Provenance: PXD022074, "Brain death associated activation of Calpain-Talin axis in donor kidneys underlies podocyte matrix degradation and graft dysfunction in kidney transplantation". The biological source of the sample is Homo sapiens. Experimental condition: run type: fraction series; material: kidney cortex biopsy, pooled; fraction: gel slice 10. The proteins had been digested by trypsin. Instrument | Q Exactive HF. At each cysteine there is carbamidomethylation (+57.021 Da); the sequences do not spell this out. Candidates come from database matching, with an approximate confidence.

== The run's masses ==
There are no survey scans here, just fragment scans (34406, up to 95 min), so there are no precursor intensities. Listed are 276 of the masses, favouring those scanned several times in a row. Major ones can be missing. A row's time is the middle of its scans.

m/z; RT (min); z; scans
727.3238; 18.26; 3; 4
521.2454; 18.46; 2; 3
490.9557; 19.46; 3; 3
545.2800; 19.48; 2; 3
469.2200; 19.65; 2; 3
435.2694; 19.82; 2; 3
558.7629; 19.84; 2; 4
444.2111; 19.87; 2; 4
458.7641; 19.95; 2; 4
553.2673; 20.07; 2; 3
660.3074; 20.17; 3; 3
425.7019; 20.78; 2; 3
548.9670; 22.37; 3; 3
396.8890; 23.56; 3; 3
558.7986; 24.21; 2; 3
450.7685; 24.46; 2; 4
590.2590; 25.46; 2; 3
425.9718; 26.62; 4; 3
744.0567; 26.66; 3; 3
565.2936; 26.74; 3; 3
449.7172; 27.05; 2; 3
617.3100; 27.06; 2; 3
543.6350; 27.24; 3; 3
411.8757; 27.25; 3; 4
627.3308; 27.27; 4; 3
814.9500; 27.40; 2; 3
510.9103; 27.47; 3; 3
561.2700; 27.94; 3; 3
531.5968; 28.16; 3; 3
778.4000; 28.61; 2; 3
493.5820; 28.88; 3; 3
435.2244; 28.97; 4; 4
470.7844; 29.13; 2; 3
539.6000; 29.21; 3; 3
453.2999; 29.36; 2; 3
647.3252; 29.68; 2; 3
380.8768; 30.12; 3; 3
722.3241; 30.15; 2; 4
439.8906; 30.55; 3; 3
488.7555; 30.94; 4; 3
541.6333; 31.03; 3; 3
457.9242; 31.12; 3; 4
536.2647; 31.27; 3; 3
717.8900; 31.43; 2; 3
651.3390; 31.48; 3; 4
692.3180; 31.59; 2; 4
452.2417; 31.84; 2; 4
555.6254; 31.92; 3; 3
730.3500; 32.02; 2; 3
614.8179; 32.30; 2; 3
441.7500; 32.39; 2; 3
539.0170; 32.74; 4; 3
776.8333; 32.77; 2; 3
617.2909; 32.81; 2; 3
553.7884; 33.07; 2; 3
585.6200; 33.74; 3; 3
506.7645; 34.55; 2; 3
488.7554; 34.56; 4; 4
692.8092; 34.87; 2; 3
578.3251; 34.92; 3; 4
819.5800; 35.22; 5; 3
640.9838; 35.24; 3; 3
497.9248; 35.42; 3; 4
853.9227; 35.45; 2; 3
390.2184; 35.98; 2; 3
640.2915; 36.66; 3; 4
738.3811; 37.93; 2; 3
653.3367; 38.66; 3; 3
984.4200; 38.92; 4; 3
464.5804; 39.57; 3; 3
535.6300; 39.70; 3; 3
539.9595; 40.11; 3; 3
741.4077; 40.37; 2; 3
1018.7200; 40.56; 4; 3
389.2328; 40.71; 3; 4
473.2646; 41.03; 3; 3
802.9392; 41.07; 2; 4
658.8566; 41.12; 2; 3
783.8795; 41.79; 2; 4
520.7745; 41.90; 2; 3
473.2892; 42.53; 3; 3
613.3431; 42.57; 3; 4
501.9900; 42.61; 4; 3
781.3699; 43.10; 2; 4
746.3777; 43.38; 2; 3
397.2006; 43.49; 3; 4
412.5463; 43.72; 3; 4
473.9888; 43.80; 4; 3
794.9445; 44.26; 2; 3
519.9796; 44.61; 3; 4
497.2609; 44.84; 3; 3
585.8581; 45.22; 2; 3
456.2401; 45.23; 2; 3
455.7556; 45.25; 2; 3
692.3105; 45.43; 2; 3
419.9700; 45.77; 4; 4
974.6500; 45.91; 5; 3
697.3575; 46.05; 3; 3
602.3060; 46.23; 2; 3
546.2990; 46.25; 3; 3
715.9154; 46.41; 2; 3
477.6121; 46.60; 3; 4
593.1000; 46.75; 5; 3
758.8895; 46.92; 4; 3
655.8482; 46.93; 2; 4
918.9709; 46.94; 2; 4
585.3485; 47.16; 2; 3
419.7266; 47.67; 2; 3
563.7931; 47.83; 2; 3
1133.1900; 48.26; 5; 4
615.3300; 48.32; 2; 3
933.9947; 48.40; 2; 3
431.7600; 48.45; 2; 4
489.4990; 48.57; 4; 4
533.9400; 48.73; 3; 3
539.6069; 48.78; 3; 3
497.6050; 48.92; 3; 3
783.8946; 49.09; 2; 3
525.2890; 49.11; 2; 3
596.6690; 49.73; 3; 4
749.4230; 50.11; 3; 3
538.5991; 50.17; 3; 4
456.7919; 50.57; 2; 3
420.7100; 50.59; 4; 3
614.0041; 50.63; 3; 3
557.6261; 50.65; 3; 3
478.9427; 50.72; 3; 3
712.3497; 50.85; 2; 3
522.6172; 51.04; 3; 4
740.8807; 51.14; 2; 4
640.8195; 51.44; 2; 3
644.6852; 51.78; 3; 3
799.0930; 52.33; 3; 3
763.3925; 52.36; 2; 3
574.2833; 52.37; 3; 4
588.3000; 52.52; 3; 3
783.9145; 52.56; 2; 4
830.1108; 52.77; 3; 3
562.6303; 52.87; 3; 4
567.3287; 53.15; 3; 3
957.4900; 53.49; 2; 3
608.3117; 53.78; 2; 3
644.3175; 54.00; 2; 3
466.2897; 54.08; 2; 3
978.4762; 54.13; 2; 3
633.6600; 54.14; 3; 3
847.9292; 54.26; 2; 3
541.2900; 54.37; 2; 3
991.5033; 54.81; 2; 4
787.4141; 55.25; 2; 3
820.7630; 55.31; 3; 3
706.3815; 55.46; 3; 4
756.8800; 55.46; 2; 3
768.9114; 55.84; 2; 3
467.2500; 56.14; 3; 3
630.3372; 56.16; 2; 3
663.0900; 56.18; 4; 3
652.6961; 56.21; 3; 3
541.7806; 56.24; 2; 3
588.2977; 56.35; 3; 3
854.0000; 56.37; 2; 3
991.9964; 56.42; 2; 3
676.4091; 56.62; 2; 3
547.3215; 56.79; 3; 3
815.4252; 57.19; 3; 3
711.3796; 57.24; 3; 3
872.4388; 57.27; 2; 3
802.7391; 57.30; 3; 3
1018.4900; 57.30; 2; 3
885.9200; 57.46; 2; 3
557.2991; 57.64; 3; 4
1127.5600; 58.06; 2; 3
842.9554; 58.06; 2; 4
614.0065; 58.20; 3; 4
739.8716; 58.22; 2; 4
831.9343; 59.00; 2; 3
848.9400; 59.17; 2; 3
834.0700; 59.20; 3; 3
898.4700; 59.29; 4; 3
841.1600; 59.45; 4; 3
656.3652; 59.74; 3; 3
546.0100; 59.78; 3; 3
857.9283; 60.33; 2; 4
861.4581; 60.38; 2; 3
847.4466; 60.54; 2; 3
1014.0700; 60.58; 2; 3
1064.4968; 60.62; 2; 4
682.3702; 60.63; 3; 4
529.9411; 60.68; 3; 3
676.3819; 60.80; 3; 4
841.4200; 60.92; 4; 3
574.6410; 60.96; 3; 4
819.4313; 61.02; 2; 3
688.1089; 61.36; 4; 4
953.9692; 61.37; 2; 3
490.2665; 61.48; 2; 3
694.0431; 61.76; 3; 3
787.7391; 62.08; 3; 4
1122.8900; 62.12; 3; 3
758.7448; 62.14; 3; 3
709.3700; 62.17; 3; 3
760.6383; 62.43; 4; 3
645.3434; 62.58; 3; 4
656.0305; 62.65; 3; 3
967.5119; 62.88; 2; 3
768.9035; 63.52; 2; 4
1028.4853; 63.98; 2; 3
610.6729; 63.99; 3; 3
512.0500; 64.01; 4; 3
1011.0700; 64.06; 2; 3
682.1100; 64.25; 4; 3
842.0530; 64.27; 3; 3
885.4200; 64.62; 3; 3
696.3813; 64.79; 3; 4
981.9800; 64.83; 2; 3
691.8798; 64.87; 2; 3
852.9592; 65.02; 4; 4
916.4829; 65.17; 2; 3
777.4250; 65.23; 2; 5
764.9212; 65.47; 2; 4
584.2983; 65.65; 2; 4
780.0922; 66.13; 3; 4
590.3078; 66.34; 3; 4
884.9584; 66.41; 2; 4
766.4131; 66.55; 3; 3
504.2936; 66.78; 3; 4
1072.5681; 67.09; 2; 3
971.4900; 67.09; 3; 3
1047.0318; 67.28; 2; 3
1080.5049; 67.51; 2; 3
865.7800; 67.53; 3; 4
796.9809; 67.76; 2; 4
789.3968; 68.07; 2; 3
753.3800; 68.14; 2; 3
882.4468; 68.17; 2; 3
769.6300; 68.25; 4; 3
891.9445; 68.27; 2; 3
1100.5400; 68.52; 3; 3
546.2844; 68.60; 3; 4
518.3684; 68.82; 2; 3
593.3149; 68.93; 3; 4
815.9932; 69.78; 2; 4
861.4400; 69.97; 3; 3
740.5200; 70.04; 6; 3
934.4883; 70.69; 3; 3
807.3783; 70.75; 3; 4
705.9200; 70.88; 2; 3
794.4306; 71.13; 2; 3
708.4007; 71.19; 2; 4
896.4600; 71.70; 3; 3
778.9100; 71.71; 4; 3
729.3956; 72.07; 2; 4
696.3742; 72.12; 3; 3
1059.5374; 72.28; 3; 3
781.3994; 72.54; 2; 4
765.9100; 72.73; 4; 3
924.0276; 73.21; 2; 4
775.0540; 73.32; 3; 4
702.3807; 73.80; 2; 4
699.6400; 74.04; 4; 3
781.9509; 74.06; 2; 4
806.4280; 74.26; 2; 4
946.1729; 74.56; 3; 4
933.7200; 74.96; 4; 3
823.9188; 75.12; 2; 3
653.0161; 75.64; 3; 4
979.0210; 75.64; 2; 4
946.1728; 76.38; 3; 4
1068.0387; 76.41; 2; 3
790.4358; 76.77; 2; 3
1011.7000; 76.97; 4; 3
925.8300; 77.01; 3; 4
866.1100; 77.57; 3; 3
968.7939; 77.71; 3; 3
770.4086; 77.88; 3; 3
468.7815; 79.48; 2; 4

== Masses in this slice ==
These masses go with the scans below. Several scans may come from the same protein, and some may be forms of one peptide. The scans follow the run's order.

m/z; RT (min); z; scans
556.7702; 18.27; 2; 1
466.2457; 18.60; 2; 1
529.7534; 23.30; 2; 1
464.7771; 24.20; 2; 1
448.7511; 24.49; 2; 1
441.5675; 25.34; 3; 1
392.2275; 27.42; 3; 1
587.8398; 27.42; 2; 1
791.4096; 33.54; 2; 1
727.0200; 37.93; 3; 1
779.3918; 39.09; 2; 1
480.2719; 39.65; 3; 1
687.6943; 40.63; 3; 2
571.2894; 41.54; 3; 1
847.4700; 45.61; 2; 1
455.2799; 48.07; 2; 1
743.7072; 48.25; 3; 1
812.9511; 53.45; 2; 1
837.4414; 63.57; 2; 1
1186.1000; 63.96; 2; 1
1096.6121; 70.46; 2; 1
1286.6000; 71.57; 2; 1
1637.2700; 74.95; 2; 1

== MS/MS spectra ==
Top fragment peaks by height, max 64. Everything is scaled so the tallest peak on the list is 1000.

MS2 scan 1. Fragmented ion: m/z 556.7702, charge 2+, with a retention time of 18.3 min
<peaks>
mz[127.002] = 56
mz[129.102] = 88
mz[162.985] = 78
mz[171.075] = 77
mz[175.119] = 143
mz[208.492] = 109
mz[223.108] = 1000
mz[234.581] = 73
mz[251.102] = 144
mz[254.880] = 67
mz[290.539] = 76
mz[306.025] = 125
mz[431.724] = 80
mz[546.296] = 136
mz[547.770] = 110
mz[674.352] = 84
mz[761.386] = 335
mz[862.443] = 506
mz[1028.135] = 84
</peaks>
Assigned peaks: y1 +R = 175.119 | y4 +KNE = 546.296 | y5 +Q = 674.352 | y6 +S = 761.386 | y7 +T = 862.443 | y7^2 = 431.724 | b2 +SY = 251.102 | a2 = 223.108 | parent-H2O^2 = 547.770
Peptide matches:
  SYTSQKNER | 0.99
From: 2'-5'-oligoadenylate synthase 2 (OAS2, P29728)

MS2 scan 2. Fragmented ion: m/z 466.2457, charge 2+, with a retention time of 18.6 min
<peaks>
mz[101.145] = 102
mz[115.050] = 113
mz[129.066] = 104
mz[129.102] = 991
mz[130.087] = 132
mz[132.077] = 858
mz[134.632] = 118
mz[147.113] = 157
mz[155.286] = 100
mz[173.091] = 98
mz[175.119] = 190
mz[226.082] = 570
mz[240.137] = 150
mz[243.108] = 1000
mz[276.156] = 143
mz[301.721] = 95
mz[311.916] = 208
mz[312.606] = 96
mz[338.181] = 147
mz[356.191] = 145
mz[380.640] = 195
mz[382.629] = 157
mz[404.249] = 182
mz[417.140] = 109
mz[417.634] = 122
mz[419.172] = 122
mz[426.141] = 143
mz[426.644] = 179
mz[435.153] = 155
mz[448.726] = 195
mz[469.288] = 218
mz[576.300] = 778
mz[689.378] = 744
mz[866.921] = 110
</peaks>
Assigned peaks: y1 +K = 147.113 | y2 +E = 276.156 | y3 +K = 404.249 | y5 +GD = 576.300 | y6 +I = 689.378 | b2 +NQ = 243.108 | b3 +I = 356.191 | y1-H2O = 129.102 | y1-NH3 = 130.087 | b2-NH3 = 226.082 | b3-H2O = 338.181
Peptide matches:
  NQIGDKEK | 0.99
From: Endoplasmic reticulum chaperone BiP (HSPA5, P11021)

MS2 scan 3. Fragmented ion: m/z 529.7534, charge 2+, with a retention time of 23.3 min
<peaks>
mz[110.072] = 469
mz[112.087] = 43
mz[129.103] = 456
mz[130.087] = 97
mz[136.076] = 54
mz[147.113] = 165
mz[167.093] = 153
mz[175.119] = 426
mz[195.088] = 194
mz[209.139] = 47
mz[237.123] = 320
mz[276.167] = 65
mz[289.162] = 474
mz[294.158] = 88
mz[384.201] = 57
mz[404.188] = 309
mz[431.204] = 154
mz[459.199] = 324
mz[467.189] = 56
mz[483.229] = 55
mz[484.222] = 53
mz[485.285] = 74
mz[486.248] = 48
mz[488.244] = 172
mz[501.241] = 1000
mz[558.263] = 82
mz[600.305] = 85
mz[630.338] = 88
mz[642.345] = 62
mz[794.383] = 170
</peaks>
Assigned peaks: y1 +R = 175.119 | y3 +GG = 289.162 | y4 +N[Deamidated] = 404.188 | y5 +P = 501.241 | y6 +V = 600.305 | y8 +GH = 794.383 | b4 = 459.199 | b5 +V = 558.263 | a2 = 237.123 | a4 = 431.204 | internal GH-CO = 167.093 | internal GH = 195.088 | internal GHV = 294.158 | imm H = 110.072 | imm R-NH3 = 112.087 | imm Y = 136.076
Peptide matches:
  TYGHVPN[Deamidated]GGR | 0.99
From: Trehalase (TREH, O43280)

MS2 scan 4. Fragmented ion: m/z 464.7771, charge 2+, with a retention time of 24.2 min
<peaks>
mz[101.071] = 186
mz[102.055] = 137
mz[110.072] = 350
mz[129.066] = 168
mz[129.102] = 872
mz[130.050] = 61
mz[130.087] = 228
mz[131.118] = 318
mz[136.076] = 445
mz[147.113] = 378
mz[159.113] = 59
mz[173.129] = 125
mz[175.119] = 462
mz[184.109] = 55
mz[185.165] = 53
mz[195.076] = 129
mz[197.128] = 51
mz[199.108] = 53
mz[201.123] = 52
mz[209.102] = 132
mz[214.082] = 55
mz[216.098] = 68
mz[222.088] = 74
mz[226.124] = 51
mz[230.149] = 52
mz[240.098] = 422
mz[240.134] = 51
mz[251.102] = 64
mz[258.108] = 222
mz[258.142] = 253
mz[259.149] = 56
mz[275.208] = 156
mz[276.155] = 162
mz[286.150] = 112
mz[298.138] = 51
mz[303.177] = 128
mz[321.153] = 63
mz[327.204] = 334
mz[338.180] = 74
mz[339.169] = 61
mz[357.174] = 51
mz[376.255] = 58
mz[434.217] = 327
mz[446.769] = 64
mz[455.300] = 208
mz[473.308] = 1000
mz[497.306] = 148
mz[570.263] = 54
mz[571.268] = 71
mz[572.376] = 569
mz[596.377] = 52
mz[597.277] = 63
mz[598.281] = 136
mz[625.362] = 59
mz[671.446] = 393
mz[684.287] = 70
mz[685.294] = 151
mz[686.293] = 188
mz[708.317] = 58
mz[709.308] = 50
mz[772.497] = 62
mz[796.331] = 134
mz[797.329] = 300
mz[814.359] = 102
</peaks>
Assigned peaks: y1 +K = 147.113 | y2 +K = 275.208 | y3 +T = 376.255 | y4 +P = 473.308 | y5 +V = 572.376 | y6 +V = 671.446 | y7 +T = 772.497 | b2 +[Acetyl]-NT = 258.108 | b3 +V = 357.174 | y1-H2O = 129.102 | y1-NH3 = 130.087 | y4-H2O = 455.300 | b2-H2O = 240.098 | b3-H2O = 339.169 | a1 = 129.066 | internal PTK = 327.204
Peptide matches:
  [Acetyl]-NTVVPTKK | 0.90
From: Endoplasmic reticulum chaperone BiP (HSPA5, P11021)

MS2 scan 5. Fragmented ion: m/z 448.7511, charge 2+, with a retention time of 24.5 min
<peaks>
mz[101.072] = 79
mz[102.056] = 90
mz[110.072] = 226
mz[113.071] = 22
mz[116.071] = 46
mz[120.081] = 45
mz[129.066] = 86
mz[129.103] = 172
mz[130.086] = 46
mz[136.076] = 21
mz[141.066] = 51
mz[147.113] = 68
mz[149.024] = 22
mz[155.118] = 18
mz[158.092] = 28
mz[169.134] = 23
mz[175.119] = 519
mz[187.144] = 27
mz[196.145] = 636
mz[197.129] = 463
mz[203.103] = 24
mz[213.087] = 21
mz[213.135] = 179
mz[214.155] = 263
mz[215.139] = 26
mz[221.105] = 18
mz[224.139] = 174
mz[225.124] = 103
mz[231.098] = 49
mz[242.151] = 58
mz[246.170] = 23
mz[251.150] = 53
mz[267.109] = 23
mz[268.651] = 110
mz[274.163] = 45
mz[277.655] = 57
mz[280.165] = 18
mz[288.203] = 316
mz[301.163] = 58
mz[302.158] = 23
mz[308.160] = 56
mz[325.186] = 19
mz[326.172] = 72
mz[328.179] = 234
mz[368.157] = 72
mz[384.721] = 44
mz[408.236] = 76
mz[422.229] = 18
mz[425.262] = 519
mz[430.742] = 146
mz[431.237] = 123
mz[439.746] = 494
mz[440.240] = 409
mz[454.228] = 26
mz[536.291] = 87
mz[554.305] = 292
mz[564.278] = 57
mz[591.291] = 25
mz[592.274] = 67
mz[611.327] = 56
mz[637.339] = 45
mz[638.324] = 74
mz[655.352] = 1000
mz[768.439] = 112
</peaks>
Assigned peaks: y1 +R = 175.119 | y2 +L = 288.203 | y3 +H = 425.262 | y4 +E = 554.305 | y4^2 = 277.655 | y5 +T = 655.352 | y5^2 = 328.179 | y6 +L = 768.439 | y6^2 = 384.721 | b2 +QL = 242.151 | y1-NH3 = 158.092 | y3-NH3 = 408.236 | y4-H2O = 536.291 | y4-H2O^2 = 268.651 | y5-H2O = 637.339 | y5-NH3 = 638.324 | b2-H2O = 224.139 | b2-NH3 = 225.124 | b3-H2O = 325.186 | b3-NH3 = 326.172 | b4-H2O = 454.228 | b5-H2O = 591.291 | b5-NH3 = 592.274 | a1 = 101.072 | a2 = 214.155 | parent-H2O^2 = 439.746 | parent-NH3^2 = 440.240 | internal LT-CO = 187.144 | internal LT-H2O = 197.129 | internal TE-CO = 203.103 | internal TE-H2O = 213.087 | internal LT = 215.139 | internal TE = 231.098 | internal HL = 251.150 | internal EH = 267.109 | internal TEH = 368.157 | imm E = 102.056 | imm H = 110.072
Peptide matches:
  QLTEHLR | 0.99
From: Coiled-coil domain-containing protein 22 (CCDC22, O60826) (or a close relative)

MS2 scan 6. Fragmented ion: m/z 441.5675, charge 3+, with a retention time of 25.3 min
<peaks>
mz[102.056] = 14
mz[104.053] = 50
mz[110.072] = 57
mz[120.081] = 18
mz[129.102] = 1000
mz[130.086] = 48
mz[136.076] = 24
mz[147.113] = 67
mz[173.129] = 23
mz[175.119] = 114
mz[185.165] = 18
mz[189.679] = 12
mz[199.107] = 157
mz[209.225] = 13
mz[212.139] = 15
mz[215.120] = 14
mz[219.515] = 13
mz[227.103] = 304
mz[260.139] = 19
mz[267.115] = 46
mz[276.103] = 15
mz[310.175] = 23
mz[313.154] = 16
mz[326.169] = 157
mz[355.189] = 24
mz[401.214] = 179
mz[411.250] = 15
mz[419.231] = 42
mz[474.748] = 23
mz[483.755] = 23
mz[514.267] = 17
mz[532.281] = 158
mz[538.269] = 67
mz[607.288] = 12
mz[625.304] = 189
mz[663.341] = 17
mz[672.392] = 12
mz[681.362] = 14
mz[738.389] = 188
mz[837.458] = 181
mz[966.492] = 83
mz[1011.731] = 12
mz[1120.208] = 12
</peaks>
Assigned peaks: y1 +R = 175.119 | y3 +PE = 401.214 | y4 +H = 538.269 | y5 +S = 625.304 | y5^2 = 313.154 | y6 +L = 738.389 | y7 +V = 837.458 | y7^2 = 419.231 | y8 +E = 966.492 | y8^2 = 483.755 | y9^2 +P = 532.281 | y9^3 = 355.189 | b2 +MK = 260.139 | y5-H2O = 607.288 | y8-H2O^2 = 474.748 | b6-NH3 = 681.362 | internal PE-CO = 199.107 | internal PE = 227.103 | internal PEV = 326.169 | internal PEVLSH = 663.341 | imm E = 102.056 | imm M = 104.053 | imm H = 110.072
Peptide matches:
  MKPEVLSHPER | 0.99
From: Trehalase (TREH, O43280)

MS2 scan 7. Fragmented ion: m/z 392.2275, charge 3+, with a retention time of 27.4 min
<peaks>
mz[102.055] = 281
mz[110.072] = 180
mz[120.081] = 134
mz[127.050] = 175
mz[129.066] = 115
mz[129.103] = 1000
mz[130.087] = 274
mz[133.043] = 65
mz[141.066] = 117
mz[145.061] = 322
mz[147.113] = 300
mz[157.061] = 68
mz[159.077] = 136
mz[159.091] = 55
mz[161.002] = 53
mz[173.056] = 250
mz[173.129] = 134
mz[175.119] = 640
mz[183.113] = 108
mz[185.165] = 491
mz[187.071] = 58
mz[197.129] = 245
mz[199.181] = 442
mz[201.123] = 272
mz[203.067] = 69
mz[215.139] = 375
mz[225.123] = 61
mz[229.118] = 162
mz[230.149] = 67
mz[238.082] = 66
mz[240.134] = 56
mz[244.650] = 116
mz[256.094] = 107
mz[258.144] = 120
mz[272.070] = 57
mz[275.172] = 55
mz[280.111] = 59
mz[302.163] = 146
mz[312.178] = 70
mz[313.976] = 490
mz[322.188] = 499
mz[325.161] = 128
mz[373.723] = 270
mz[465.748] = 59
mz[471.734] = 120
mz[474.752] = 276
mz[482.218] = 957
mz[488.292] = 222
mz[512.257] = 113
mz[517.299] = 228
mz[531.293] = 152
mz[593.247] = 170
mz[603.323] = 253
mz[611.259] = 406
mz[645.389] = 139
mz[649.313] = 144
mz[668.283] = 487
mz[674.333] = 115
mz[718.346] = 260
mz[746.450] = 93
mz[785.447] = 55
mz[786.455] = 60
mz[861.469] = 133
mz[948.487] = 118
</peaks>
Assigned peaks: y1 +K = 147.113 | y2 +Q = 275.172 | y4 +EL = 517.299 | y5 +K = 645.389 | y6 +T = 746.450 | y6^2 = 373.723 | y7 +D = 861.469 | y8 +S = 948.487 | y8^2 = 474.752 | y9^2 +L = 531.293 | y1-H2O = 129.103 | y1-NH3 = 130.087 | y2-NH3 = 258.144 | y8-H2O^2 = 465.748 | a2 = 199.181 | imm E = 102.055
Peptide matches:
  ILSDTKELQK | 0.99
From: Coiled-coil domain-containing protein 22 (CCDC22, O60826)

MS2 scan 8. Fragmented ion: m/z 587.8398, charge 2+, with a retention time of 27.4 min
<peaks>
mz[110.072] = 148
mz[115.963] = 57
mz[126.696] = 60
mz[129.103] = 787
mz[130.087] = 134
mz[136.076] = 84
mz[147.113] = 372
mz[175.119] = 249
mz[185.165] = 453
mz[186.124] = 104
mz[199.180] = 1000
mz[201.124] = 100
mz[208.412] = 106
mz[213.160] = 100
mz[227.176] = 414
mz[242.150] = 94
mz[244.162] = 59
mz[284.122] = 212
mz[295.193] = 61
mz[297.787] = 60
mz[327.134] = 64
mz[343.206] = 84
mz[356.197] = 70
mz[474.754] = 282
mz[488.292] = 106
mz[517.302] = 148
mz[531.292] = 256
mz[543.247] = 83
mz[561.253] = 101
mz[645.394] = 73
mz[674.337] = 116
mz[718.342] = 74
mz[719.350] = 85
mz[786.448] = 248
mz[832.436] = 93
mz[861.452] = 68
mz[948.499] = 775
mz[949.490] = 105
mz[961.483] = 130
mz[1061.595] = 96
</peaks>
The same neutral mass as scan 7, in a different charge state and at about the same time. The peaks in common include scan 7's y1, y4, y5, y8, y8^2 and y9^2.
Assigned peaks: y1 +K = 147.113 | y4 +ELQ = 517.302 | y5 +K = 645.394 | y8 +SDT = 948.499 | y8^2 = 474.754 | y9 +L = 1061.595 | y9^2 = 531.292 | b2 +IL = 227.176 | y1-H2O = 129.103 | y1-NH3 = 130.087 | a2 = 199.180 | internal LS = 201.124 | internal LQ = 242.150
Peptide matches:
  ILSDTKELQK | 0.99
From: Coiled-coil domain-containing protein 22 (CCDC22, O60826)

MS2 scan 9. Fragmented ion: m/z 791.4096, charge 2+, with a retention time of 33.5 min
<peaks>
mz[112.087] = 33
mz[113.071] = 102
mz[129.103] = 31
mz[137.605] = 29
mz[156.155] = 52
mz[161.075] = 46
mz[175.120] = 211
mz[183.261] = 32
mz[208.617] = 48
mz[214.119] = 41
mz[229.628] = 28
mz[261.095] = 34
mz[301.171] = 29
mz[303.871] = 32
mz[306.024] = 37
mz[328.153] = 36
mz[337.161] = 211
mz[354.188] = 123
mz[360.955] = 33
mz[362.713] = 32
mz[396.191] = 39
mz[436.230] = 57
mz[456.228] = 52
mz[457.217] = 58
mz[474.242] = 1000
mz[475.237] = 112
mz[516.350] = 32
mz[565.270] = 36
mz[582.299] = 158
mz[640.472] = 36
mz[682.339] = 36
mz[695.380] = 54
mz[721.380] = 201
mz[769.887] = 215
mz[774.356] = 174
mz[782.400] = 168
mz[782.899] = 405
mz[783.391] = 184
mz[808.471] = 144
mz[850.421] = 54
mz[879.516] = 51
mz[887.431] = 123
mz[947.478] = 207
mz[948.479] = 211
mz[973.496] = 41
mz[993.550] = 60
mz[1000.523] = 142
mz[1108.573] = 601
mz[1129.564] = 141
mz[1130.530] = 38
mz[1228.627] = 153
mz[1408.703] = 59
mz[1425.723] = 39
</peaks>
Assigned peaks: y1 +R = 175.120 | y4 +QGN = 474.242 | y7 +AND = 774.356 | y8 +I = 887.431 | y9 +I = 1000.523 | y10 +E = 1129.564 | y11 +V = 1228.627 | y13^2 +GR = 721.380 | b3 +[Delta:H(2)C(2)]-NGR = 354.188 | b5 +VE = 582.299 | b6 +I = 695.380 | b7 +I = 808.471 | b8 +A = 879.516 | b9 +N = 993.550 | b10 +D = 1108.573 | y4-H2O = 456.228 | y4-NH3 = 457.217 | b3-NH3 = 337.161 | b4-NH3 = 436.230 | b5-NH3 = 565.270 | a1 = 113.071 | parent-H2O^2 = 782.400 | parent-NH3^2 = 782.899 | imm R-NH3 = 112.087
Peptide matches:
  [Delta:H(2)C(2)]-NGRVEIIANDQGNR | 0.85
  another sequence or form | 0.15
From: Endoplasmic reticulum chaperone BiP (HSPA5, P11021)

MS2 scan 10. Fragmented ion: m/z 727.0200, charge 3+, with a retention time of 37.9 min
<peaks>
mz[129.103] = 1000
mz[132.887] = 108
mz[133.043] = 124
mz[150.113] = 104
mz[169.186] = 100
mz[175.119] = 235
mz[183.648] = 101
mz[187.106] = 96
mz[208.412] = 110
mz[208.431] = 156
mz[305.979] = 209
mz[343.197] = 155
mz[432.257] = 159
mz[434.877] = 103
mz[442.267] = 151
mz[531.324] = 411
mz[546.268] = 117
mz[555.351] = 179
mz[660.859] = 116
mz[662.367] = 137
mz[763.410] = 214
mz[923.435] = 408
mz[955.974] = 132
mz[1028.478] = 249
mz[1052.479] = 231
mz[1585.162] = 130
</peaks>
Assigned peaks: y1 +R = 175.119 | y3 +EK = 432.257 | y4 +V = 531.324 | y5 +M = 662.367 | y6 +T = 763.410 | y7 +C = 923.435 | y8 +E = 1052.479 | b3 +KDV = 343.197 | b4 +V = 442.267 | b5 +I = 555.351 | b9 = 1028.478 | imm C(cam) = 133.043
Peptide matches:
  KDVVIQDDDVECTMVEKR | 0.99
From: Protein kinase C alpha type (PRKCA, P17252) (or a close relative)

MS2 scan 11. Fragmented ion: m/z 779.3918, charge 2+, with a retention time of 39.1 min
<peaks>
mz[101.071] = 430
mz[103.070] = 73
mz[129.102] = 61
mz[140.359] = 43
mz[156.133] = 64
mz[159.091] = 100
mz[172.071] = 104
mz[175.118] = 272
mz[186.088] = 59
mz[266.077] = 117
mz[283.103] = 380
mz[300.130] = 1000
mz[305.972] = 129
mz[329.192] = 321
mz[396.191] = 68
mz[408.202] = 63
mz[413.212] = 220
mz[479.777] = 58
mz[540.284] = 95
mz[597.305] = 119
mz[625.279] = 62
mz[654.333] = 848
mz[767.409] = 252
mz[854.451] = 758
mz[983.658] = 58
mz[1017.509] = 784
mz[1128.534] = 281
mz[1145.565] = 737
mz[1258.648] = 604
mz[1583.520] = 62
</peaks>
Assigned peaks: y1 +R = 175.118 | y3 +PG = 329.192 | y5 +PN = 540.284 | y6 +G = 597.305 | y7 +G = 654.333 | y8 +I = 767.409 | y9 +S = 854.451 | y10 +Y = 1017.509 | y11 +Q = 1145.565 | y12 +I = 1258.648 | b2 +NG = 172.071 | b3 +Q = 300.130 | b4 +I = 413.212 | y11-NH3 = 1128.534 | b3-NH3 = 283.103 | b4-NH3 = 396.191 | internal GQ = 186.088 | imm Q = 101.071
Peptide matches:
  NGQIQYSIGGPNPGR | 0.99
From: NHL repeat-containing protein 2 (NHLRC2, Q8NBF2)

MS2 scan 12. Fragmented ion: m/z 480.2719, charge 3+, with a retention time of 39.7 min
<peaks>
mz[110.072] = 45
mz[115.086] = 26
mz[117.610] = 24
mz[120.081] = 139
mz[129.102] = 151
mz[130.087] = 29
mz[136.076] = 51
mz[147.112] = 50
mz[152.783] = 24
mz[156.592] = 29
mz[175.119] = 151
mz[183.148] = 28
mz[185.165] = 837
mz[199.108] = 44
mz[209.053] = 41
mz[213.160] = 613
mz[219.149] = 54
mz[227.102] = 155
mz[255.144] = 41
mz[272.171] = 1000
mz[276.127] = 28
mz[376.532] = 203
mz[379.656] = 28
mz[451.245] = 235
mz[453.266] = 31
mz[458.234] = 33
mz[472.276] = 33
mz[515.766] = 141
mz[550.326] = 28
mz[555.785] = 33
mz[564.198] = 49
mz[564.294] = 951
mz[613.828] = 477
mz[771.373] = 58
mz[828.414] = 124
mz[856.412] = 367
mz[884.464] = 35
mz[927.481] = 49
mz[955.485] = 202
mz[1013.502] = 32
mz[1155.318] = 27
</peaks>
Assigned peaks: y1 +R = 175.119 | y2 +P = 272.171 | y4 +GE = 458.234 | y8^2 = 451.245 | y9^2 +E = 515.766 | y10^2 +P = 564.294 | y10^3 = 376.532 | y11^2 +V = 613.828 | b2 +LV = 213.160 | y2-NH3 = 255.144 | y7-NH3 = 771.373 | y8-NH3 = 884.464 | y9-NH3 = 1013.502 | y10-NH3^2 = 555.785 | a2 = 185.165 | internal PE-CO = 199.108 | internal PE = 227.102
Peptide matches:
  LVVPELSSRGEPR | 0.99
From: Coiled-coil domain-containing protein 22 (CCDC22, O60826)

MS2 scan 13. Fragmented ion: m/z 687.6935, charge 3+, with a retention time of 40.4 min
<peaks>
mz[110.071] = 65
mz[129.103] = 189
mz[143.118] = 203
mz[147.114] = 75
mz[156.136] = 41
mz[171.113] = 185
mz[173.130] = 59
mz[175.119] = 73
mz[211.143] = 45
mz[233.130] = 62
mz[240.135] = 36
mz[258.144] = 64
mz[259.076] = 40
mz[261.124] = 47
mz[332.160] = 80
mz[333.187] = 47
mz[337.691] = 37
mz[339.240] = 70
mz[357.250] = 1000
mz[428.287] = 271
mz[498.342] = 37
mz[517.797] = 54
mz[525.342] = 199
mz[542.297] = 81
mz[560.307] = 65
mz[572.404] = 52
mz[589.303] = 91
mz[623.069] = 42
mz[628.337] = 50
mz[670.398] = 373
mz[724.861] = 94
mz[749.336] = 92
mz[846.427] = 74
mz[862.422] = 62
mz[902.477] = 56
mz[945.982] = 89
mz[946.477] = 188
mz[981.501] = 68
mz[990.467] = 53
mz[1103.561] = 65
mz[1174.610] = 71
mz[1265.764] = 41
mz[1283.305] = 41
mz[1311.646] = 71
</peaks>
Assigned peaks: y1 +R = 175.119 | y3 +TG = 333.187 | y5 +QQ = 589.303 | y6 +C = 749.336 | y7 +L = 862.422 | y8 +Q = 990.467 | y9 +L = 1103.561 | y10 +A = 1174.610 | y11 +H = 1311.646 | y12^2 +H = 724.861 | y15^2 +LLE = 902.477 | y16^2 +S = 945.982 | y17^2 +A = 981.501 | b2 +VA = 171.113 | b3 +S = 258.144 | b3-H2O = 240.135 | a2 = 143.118 | imm H = 110.071 | y16^2+i = 946.477
Peptide matches:
  VASLLEHHALQLCQQTGR | 0.99
From: Coiled-coil domain-containing protein 22 (CCDC22, O60826)

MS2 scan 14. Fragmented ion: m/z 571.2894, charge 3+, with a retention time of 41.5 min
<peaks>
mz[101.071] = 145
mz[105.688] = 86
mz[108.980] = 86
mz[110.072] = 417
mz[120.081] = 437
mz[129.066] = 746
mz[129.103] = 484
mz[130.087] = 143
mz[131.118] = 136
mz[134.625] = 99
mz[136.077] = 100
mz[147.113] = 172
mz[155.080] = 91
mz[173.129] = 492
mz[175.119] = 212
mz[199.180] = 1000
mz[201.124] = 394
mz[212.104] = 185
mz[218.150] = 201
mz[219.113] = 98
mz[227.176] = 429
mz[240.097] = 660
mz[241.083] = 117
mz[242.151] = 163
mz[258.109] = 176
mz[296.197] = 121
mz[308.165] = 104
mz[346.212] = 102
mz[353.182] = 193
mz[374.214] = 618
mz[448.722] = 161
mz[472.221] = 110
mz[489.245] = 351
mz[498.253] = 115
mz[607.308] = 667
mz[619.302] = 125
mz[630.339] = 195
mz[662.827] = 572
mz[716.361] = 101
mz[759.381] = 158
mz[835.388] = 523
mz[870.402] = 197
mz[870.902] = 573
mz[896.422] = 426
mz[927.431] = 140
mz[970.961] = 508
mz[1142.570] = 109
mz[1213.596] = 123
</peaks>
Assigned peaks: y1 +K = 147.113 | y2 +A = 218.150 | y3 +Q = 346.212 | y5 +HF = 630.339 | y6 +E = 759.381 | y7 +H = 896.422 | y7^2 = 448.722 | y8^2 +V = 498.253 | y9 +F = 1142.570 | y10 +A = 1213.596 | y10^2 = 607.308 | b2 +EQ = 258.109 | y1-H2O = 129.103 | y1-NH3 = 130.087 | y2-NH3 = 201.124 | y8-H2O^2 = 489.245 | y11-NH3^2 = 662.827 | b2-H2O = 240.097 | b2-NH3 = 241.083 | b3-H2O = 353.182 | internal AF = 219.113 | internal QL = 242.151 | imm Q = 101.071 | imm H = 110.072 | imm F = 120.081
Peptide matches:
  EQLQAFVHEHFQAK | 0.99
From: Trehalase (TREH, O43280)

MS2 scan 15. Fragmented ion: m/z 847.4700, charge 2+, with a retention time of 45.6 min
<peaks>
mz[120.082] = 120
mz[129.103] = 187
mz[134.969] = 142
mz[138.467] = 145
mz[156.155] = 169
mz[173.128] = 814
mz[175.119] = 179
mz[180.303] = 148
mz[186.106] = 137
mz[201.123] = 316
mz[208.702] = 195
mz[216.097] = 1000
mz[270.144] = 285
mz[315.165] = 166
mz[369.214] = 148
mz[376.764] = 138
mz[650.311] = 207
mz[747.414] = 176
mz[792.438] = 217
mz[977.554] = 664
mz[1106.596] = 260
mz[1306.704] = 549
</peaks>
Assigned peaks: y1 +R = 175.119 | y6 = 792.438 | y8 +GK = 977.554 | y9 +E = 1106.596 | y11 +SL = 1306.704 | b2 +TV = 201.123 | b3-H2O = 270.144 | b4-H2O = 369.214 | a2 = 173.128 | internal EGK = 315.165
Peptide matches:
  TVSVSLEGKNYLLNR via the M+1 peak | 0.90
From: Trehalase (TREH, O43280)

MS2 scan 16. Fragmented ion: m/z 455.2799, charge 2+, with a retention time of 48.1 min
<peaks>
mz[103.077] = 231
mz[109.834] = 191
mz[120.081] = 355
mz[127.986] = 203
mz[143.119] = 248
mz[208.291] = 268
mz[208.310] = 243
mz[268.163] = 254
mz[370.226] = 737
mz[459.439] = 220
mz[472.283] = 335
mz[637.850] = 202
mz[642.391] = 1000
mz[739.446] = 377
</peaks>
Assigned peaks: y4 = 472.283 | y6 +GL = 642.391 | y7 +P = 739.446 | y7^2 = 370.226 | b3 +GLP = 268.163 | a2 = 143.119
Peptide matches:
  GLPGLLSPR | 0.90
From: BLOC-2 complex member HPS6 (HPS6, Q86YV9)

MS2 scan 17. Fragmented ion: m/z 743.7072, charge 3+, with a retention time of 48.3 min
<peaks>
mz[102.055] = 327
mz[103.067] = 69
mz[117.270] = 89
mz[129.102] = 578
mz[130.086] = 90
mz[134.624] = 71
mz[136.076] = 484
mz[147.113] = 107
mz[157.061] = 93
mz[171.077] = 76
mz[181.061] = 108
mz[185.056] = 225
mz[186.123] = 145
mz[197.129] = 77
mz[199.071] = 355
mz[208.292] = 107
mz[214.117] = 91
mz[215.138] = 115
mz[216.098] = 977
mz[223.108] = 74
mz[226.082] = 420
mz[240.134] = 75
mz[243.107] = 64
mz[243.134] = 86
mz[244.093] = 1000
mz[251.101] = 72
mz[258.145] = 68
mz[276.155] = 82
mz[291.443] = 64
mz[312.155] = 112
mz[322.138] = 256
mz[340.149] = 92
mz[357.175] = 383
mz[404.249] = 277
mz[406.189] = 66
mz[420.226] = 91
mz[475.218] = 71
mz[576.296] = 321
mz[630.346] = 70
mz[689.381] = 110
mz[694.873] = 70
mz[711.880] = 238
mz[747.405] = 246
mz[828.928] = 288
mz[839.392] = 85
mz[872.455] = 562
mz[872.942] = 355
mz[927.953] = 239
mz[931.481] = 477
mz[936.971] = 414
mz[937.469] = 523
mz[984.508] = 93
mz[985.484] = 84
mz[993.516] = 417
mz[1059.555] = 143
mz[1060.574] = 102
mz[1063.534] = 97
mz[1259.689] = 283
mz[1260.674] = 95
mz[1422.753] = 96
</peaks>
Relative to scan 2, the neutral mass is about 1297.62 Da heavier. Shared peaks include scan 2's y1, y2, y3, y5 and y6.
Assigned peaks: y1 +K = 147.113 | y2 +E = 276.155 | y3 +K = 404.249 | y5 +GD = 576.296 | y6 +I = 689.381 | y8 +NQ = 931.481 | y11 +SLK = 1259.689 | y11^2 = 630.346 | y12 +Y = 1422.753 | y12^2 = 711.880 | y13^2 +A = 747.405 | y14^2 +Y = 828.928 | y15^2 +S = 872.455 | y16^2 +E = 936.971 | y17^2 +L = 993.516 | b2 +NE = 244.093 | b3 +L = 357.175 | y1-H2O = 129.102 | y1-NH3 = 130.086 | y2-H2O = 258.145 | y16-H2O^2 = 927.953 | y17-H2O^2 = 984.508 | b2-H2O = 226.082 | b3-NH3 = 340.149 | a2 = 216.098 | internal EL-CO = 215.138 | internal SY-CO = 223.108 | internal NQ = 243.107 | internal EL = 243.134 | internal SY = 251.101 | internal SYA = 322.138 | imm E = 102.055 | imm Y = 136.076 | y16^2+i = 937.469
Peptide matches:
  NELESYAYSLKNQIGDKEK | 0.99
From: Endoplasmic reticulum chaperone BiP (HSPA5, P11021)

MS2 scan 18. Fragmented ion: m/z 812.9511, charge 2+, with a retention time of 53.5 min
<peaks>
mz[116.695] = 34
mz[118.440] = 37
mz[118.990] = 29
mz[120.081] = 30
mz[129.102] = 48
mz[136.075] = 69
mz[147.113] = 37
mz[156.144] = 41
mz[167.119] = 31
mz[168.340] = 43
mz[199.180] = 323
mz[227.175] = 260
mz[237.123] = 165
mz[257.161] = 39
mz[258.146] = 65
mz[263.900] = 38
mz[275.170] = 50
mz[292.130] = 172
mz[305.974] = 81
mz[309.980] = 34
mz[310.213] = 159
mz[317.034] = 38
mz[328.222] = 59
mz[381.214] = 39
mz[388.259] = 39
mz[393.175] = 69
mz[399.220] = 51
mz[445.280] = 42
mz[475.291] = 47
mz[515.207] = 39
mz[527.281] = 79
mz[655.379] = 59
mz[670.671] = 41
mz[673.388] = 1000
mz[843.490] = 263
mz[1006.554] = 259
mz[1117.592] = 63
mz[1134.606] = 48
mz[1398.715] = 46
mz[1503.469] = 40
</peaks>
Assigned peaks: y1 +K = 147.113 | y2 +Q = 275.170 | y3 +L = 388.259 | y4 +S = 475.291 | y6 +PT = 673.388 | y8 +GI = 843.490 | y9 +Y = 1006.554 | y10 +Q = 1134.606 | y12 +TY = 1398.715 | b2 +IL = 227.175 | b3 +T = 328.222 | y1-H2O = 129.102 | y2-H2O = 257.161 | y2-NH3 = 258.146 | y6-H2O = 655.379 | y10-NH3 = 1117.592 | b3-H2O = 310.213 | a2 = 199.180 | internal YQ = 292.130 | internal TYQ = 393.175 | internal IPTS = 399.220 | internal PTSLQ = 527.281 | imm Y = 136.075
Peptide matches:
  ILTYQYGIPTSLQK | 0.99
From: Trehalase (TREH, O43280)

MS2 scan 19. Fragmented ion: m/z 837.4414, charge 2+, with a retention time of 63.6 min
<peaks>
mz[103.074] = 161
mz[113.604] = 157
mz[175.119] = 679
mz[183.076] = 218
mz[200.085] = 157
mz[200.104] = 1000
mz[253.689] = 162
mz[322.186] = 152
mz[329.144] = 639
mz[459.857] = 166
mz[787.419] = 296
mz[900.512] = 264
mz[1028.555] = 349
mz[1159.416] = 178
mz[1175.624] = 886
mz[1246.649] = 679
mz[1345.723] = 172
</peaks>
Assigned peaks: y1 +R = 175.119 | y6 = 787.419 | y7 +L = 900.512 | y8 +Q = 1028.555 | y9 +F = 1175.624 | y10 +A = 1246.649 | y11 +V = 1345.723 | b2 +AQ = 200.104 | b3 +E = 329.144 | b2-NH3 = 183.076
Peptide matches:
  AQEVAFQLAQNWIR | 0.99
From: Trehalase (TREH, O43280)

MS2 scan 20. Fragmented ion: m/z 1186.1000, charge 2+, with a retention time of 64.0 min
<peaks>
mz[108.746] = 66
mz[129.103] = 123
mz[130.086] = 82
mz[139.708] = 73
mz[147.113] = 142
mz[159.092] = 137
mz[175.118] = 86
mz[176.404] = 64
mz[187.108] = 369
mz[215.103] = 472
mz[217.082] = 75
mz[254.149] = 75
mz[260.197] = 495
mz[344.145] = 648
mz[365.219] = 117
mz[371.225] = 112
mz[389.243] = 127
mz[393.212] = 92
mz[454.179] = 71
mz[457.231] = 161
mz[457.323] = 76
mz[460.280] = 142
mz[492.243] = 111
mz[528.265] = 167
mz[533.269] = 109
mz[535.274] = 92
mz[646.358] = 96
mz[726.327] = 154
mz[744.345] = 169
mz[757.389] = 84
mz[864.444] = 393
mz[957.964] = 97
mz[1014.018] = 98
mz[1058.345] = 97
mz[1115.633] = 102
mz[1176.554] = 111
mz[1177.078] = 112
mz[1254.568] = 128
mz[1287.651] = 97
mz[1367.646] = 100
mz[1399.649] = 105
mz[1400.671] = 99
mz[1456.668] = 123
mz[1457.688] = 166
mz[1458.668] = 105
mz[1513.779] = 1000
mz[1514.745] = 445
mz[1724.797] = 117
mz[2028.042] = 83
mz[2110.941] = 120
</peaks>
Assigned peaks: y1 +K = 147.113 | y2 +L = 260.197 | y3 +E = 389.243 | y4 +A = 460.280 | y5 +W = 646.358 | y9 = 1115.633 | y11 +GD = 1287.651 | y13 +PE = 1513.779 | y13^2 = 757.389 | y15^2 +TL = 864.444 | y18^2 +LAD = 1014.018 | b2 +DV = 215.103 | b3 +E = 344.145 | b4 +L = 457.231 | b5 +A = 528.265 | b7 +DT = 744.345 | y1-H2O = 129.103 | y1-NH3 = 130.086 | y3-H2O = 371.225 | b7-H2O = 726.327 | a2 = 187.108 | parent-NH3^2 = 1177.078 | internal DT = 217.082 | imm W = 159.092
Peptide matches:
  DVELADTLPEGDREALWAELK via the M+1 peak | 0.99
From: Trehalase (TREH, O43280)

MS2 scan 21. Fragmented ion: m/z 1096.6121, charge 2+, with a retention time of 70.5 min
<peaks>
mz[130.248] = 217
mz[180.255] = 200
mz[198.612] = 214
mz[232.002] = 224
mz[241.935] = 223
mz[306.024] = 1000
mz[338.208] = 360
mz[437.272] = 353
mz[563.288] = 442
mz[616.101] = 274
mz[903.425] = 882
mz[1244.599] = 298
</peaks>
Assigned peaks: y5 = 563.288 | y8 +PQD = 903.425 | b3 +[Gln->pyro-Glu]-QLI = 338.208 | b4 +V = 437.272
Peptide matches:
  [Gln->pyro-Glu]-QLIVLGNKVDLLPQDAPGYR | 0.60
  another sequence or form | 0.40
From: Nitric oxide-associated protein 1 (NOA1, Q8NC60), if the peptide is right

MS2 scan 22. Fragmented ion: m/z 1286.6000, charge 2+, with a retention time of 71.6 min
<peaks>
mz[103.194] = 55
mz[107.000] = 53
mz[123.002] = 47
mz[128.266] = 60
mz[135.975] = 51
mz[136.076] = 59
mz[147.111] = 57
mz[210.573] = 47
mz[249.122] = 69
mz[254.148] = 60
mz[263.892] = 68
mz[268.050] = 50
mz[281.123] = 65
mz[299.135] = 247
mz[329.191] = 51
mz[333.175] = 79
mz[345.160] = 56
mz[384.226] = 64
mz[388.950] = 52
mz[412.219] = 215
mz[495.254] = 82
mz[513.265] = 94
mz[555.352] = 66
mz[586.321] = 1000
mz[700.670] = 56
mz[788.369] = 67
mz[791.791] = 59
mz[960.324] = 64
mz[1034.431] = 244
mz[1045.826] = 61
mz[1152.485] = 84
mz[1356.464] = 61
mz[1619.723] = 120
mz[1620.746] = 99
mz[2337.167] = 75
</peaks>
Assigned peaks: y1 +K = 147.111 | y3 +AD = 333.175 | y6 +PGV = 586.321 | y8 +SD = 788.369 | y11 +GCF = 1152.485 | y15 = 1619.723 | a2 = 249.122 | internal PGV = 254.148 | internal PSNLT = 513.265 | imm Y = 136.076
Peptide matches:
  EFYPSNLTPLWAGCFSDPGVADK via the M+1 peak | 0.85
  EFYPSN[Deamidated]LTPLWAGCFSDPGVADK | 0.05
From: Trehalase (TREH, O43280)

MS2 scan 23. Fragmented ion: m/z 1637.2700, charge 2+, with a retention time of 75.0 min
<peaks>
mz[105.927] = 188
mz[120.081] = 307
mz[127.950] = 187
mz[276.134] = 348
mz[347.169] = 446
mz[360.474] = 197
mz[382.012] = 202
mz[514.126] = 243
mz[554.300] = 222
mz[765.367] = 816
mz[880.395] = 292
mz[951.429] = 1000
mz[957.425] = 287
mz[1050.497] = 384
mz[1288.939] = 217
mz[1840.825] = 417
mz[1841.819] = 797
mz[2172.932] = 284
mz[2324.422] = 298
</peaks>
Assigned peaks: y7 = 765.367 | y8 +D = 880.395 | y9 +A = 951.429 | y10 +V = 1050.497 | y16 = 1840.825 | b3 +AGF = 276.134 | b4 +A = 347.169 | imm F = 120.081 | y16+i = 1841.819
Peptide matches:
  AGFAQPSGLSLASEDPWSCLFVADSESSTVR via the M+2 peak | 0.55
  another sequence or form | 0.45
From: NHL repeat-containing protein 2 (NHLRC2, Q8NBF2), if the peptide is right

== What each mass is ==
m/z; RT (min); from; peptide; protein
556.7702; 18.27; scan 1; SYTSQKNER; OAS2
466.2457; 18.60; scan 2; NQIGDKEK; HSPA5
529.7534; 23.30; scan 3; TYGHVPN[Deamidated]GGR; TREH
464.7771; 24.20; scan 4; [Acetyl]-NTVVPTKK; HSPA5
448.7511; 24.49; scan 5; QLTEHLR; CCDC22 (or a close relative)
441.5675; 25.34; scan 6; MKPEVLSHPER; TREH
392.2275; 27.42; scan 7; ILSDTKELQK; CCDC22
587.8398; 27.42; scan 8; ILSDTKELQK; CCDC22
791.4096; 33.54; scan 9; [Delta:H(2)C(2)]-NGRVEIIANDQGNR; HSPA5
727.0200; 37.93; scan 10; KDVVIQDDDVECTMVEKR; PRKCA (or a close relative)
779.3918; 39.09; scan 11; NGQIQYSIGGPNPGR; NHLRC2
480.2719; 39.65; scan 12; LVVPELSSRGEPR; CCDC22
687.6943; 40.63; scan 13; VASLLEHHALQLCQQTGR; CCDC22
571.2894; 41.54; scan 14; EQLQAFVHEHFQAK; TREH
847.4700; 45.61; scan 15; TVSVSLEGKNYLLNR via the M+1 peak; TREH
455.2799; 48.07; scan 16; GLPGLLSPR; HPS6
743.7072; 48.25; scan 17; NELESYAYSLKNQIGDKEK; HSPA5
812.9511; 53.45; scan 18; ILTYQYGIPTSLQK; TREH
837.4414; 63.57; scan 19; AQEVAFQLAQNWIR; TREH
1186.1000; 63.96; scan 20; DVELADTLPEGDREALWAELK via the M+1 peak; TREH
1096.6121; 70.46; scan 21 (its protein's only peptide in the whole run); [Gln->pyro-Glu]-QLIVLGNKVDLLPQDAPGYR (uncertain); NOA1, if the peptide is right (rests on one peptide)
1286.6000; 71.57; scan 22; EFYPSNLTPLWAGCFSDPGVADK via the M+1 peak; TREH
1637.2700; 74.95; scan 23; AGFAQPSGLSLASEDPWSCLFVADSESSTVR via the M+2 peak (uncertain); NHLRC2, if the peptide is right

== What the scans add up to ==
- Scans 2, 4, 9 and 17: 4 peptides of Endoplasmic reticulum chaperone BiP (HSPA5, P11021). These scans cover residues 47-60, 440-447 and 563-581 of its 654 residues.
- Scans 3, 6, 14, 15, 18, 19, 20 and 22: 8 peptides of Trehalase (TREH, O43280). These scans cover residues 84-97, 142-152, 206-215, 263-277, 293-313, 412-434, 444-457 and 487-500 of its 583 residues.
- Scans 5, 7, 8, 12 and 13: 4 peptides of Coiled-coil domain-containing protein 22 (CCDC22, O60826). These scans cover residues 169-181, 203-220, 251-257 and 514-523 of its 627 residues. 1 of the peptides could also come from a close relative.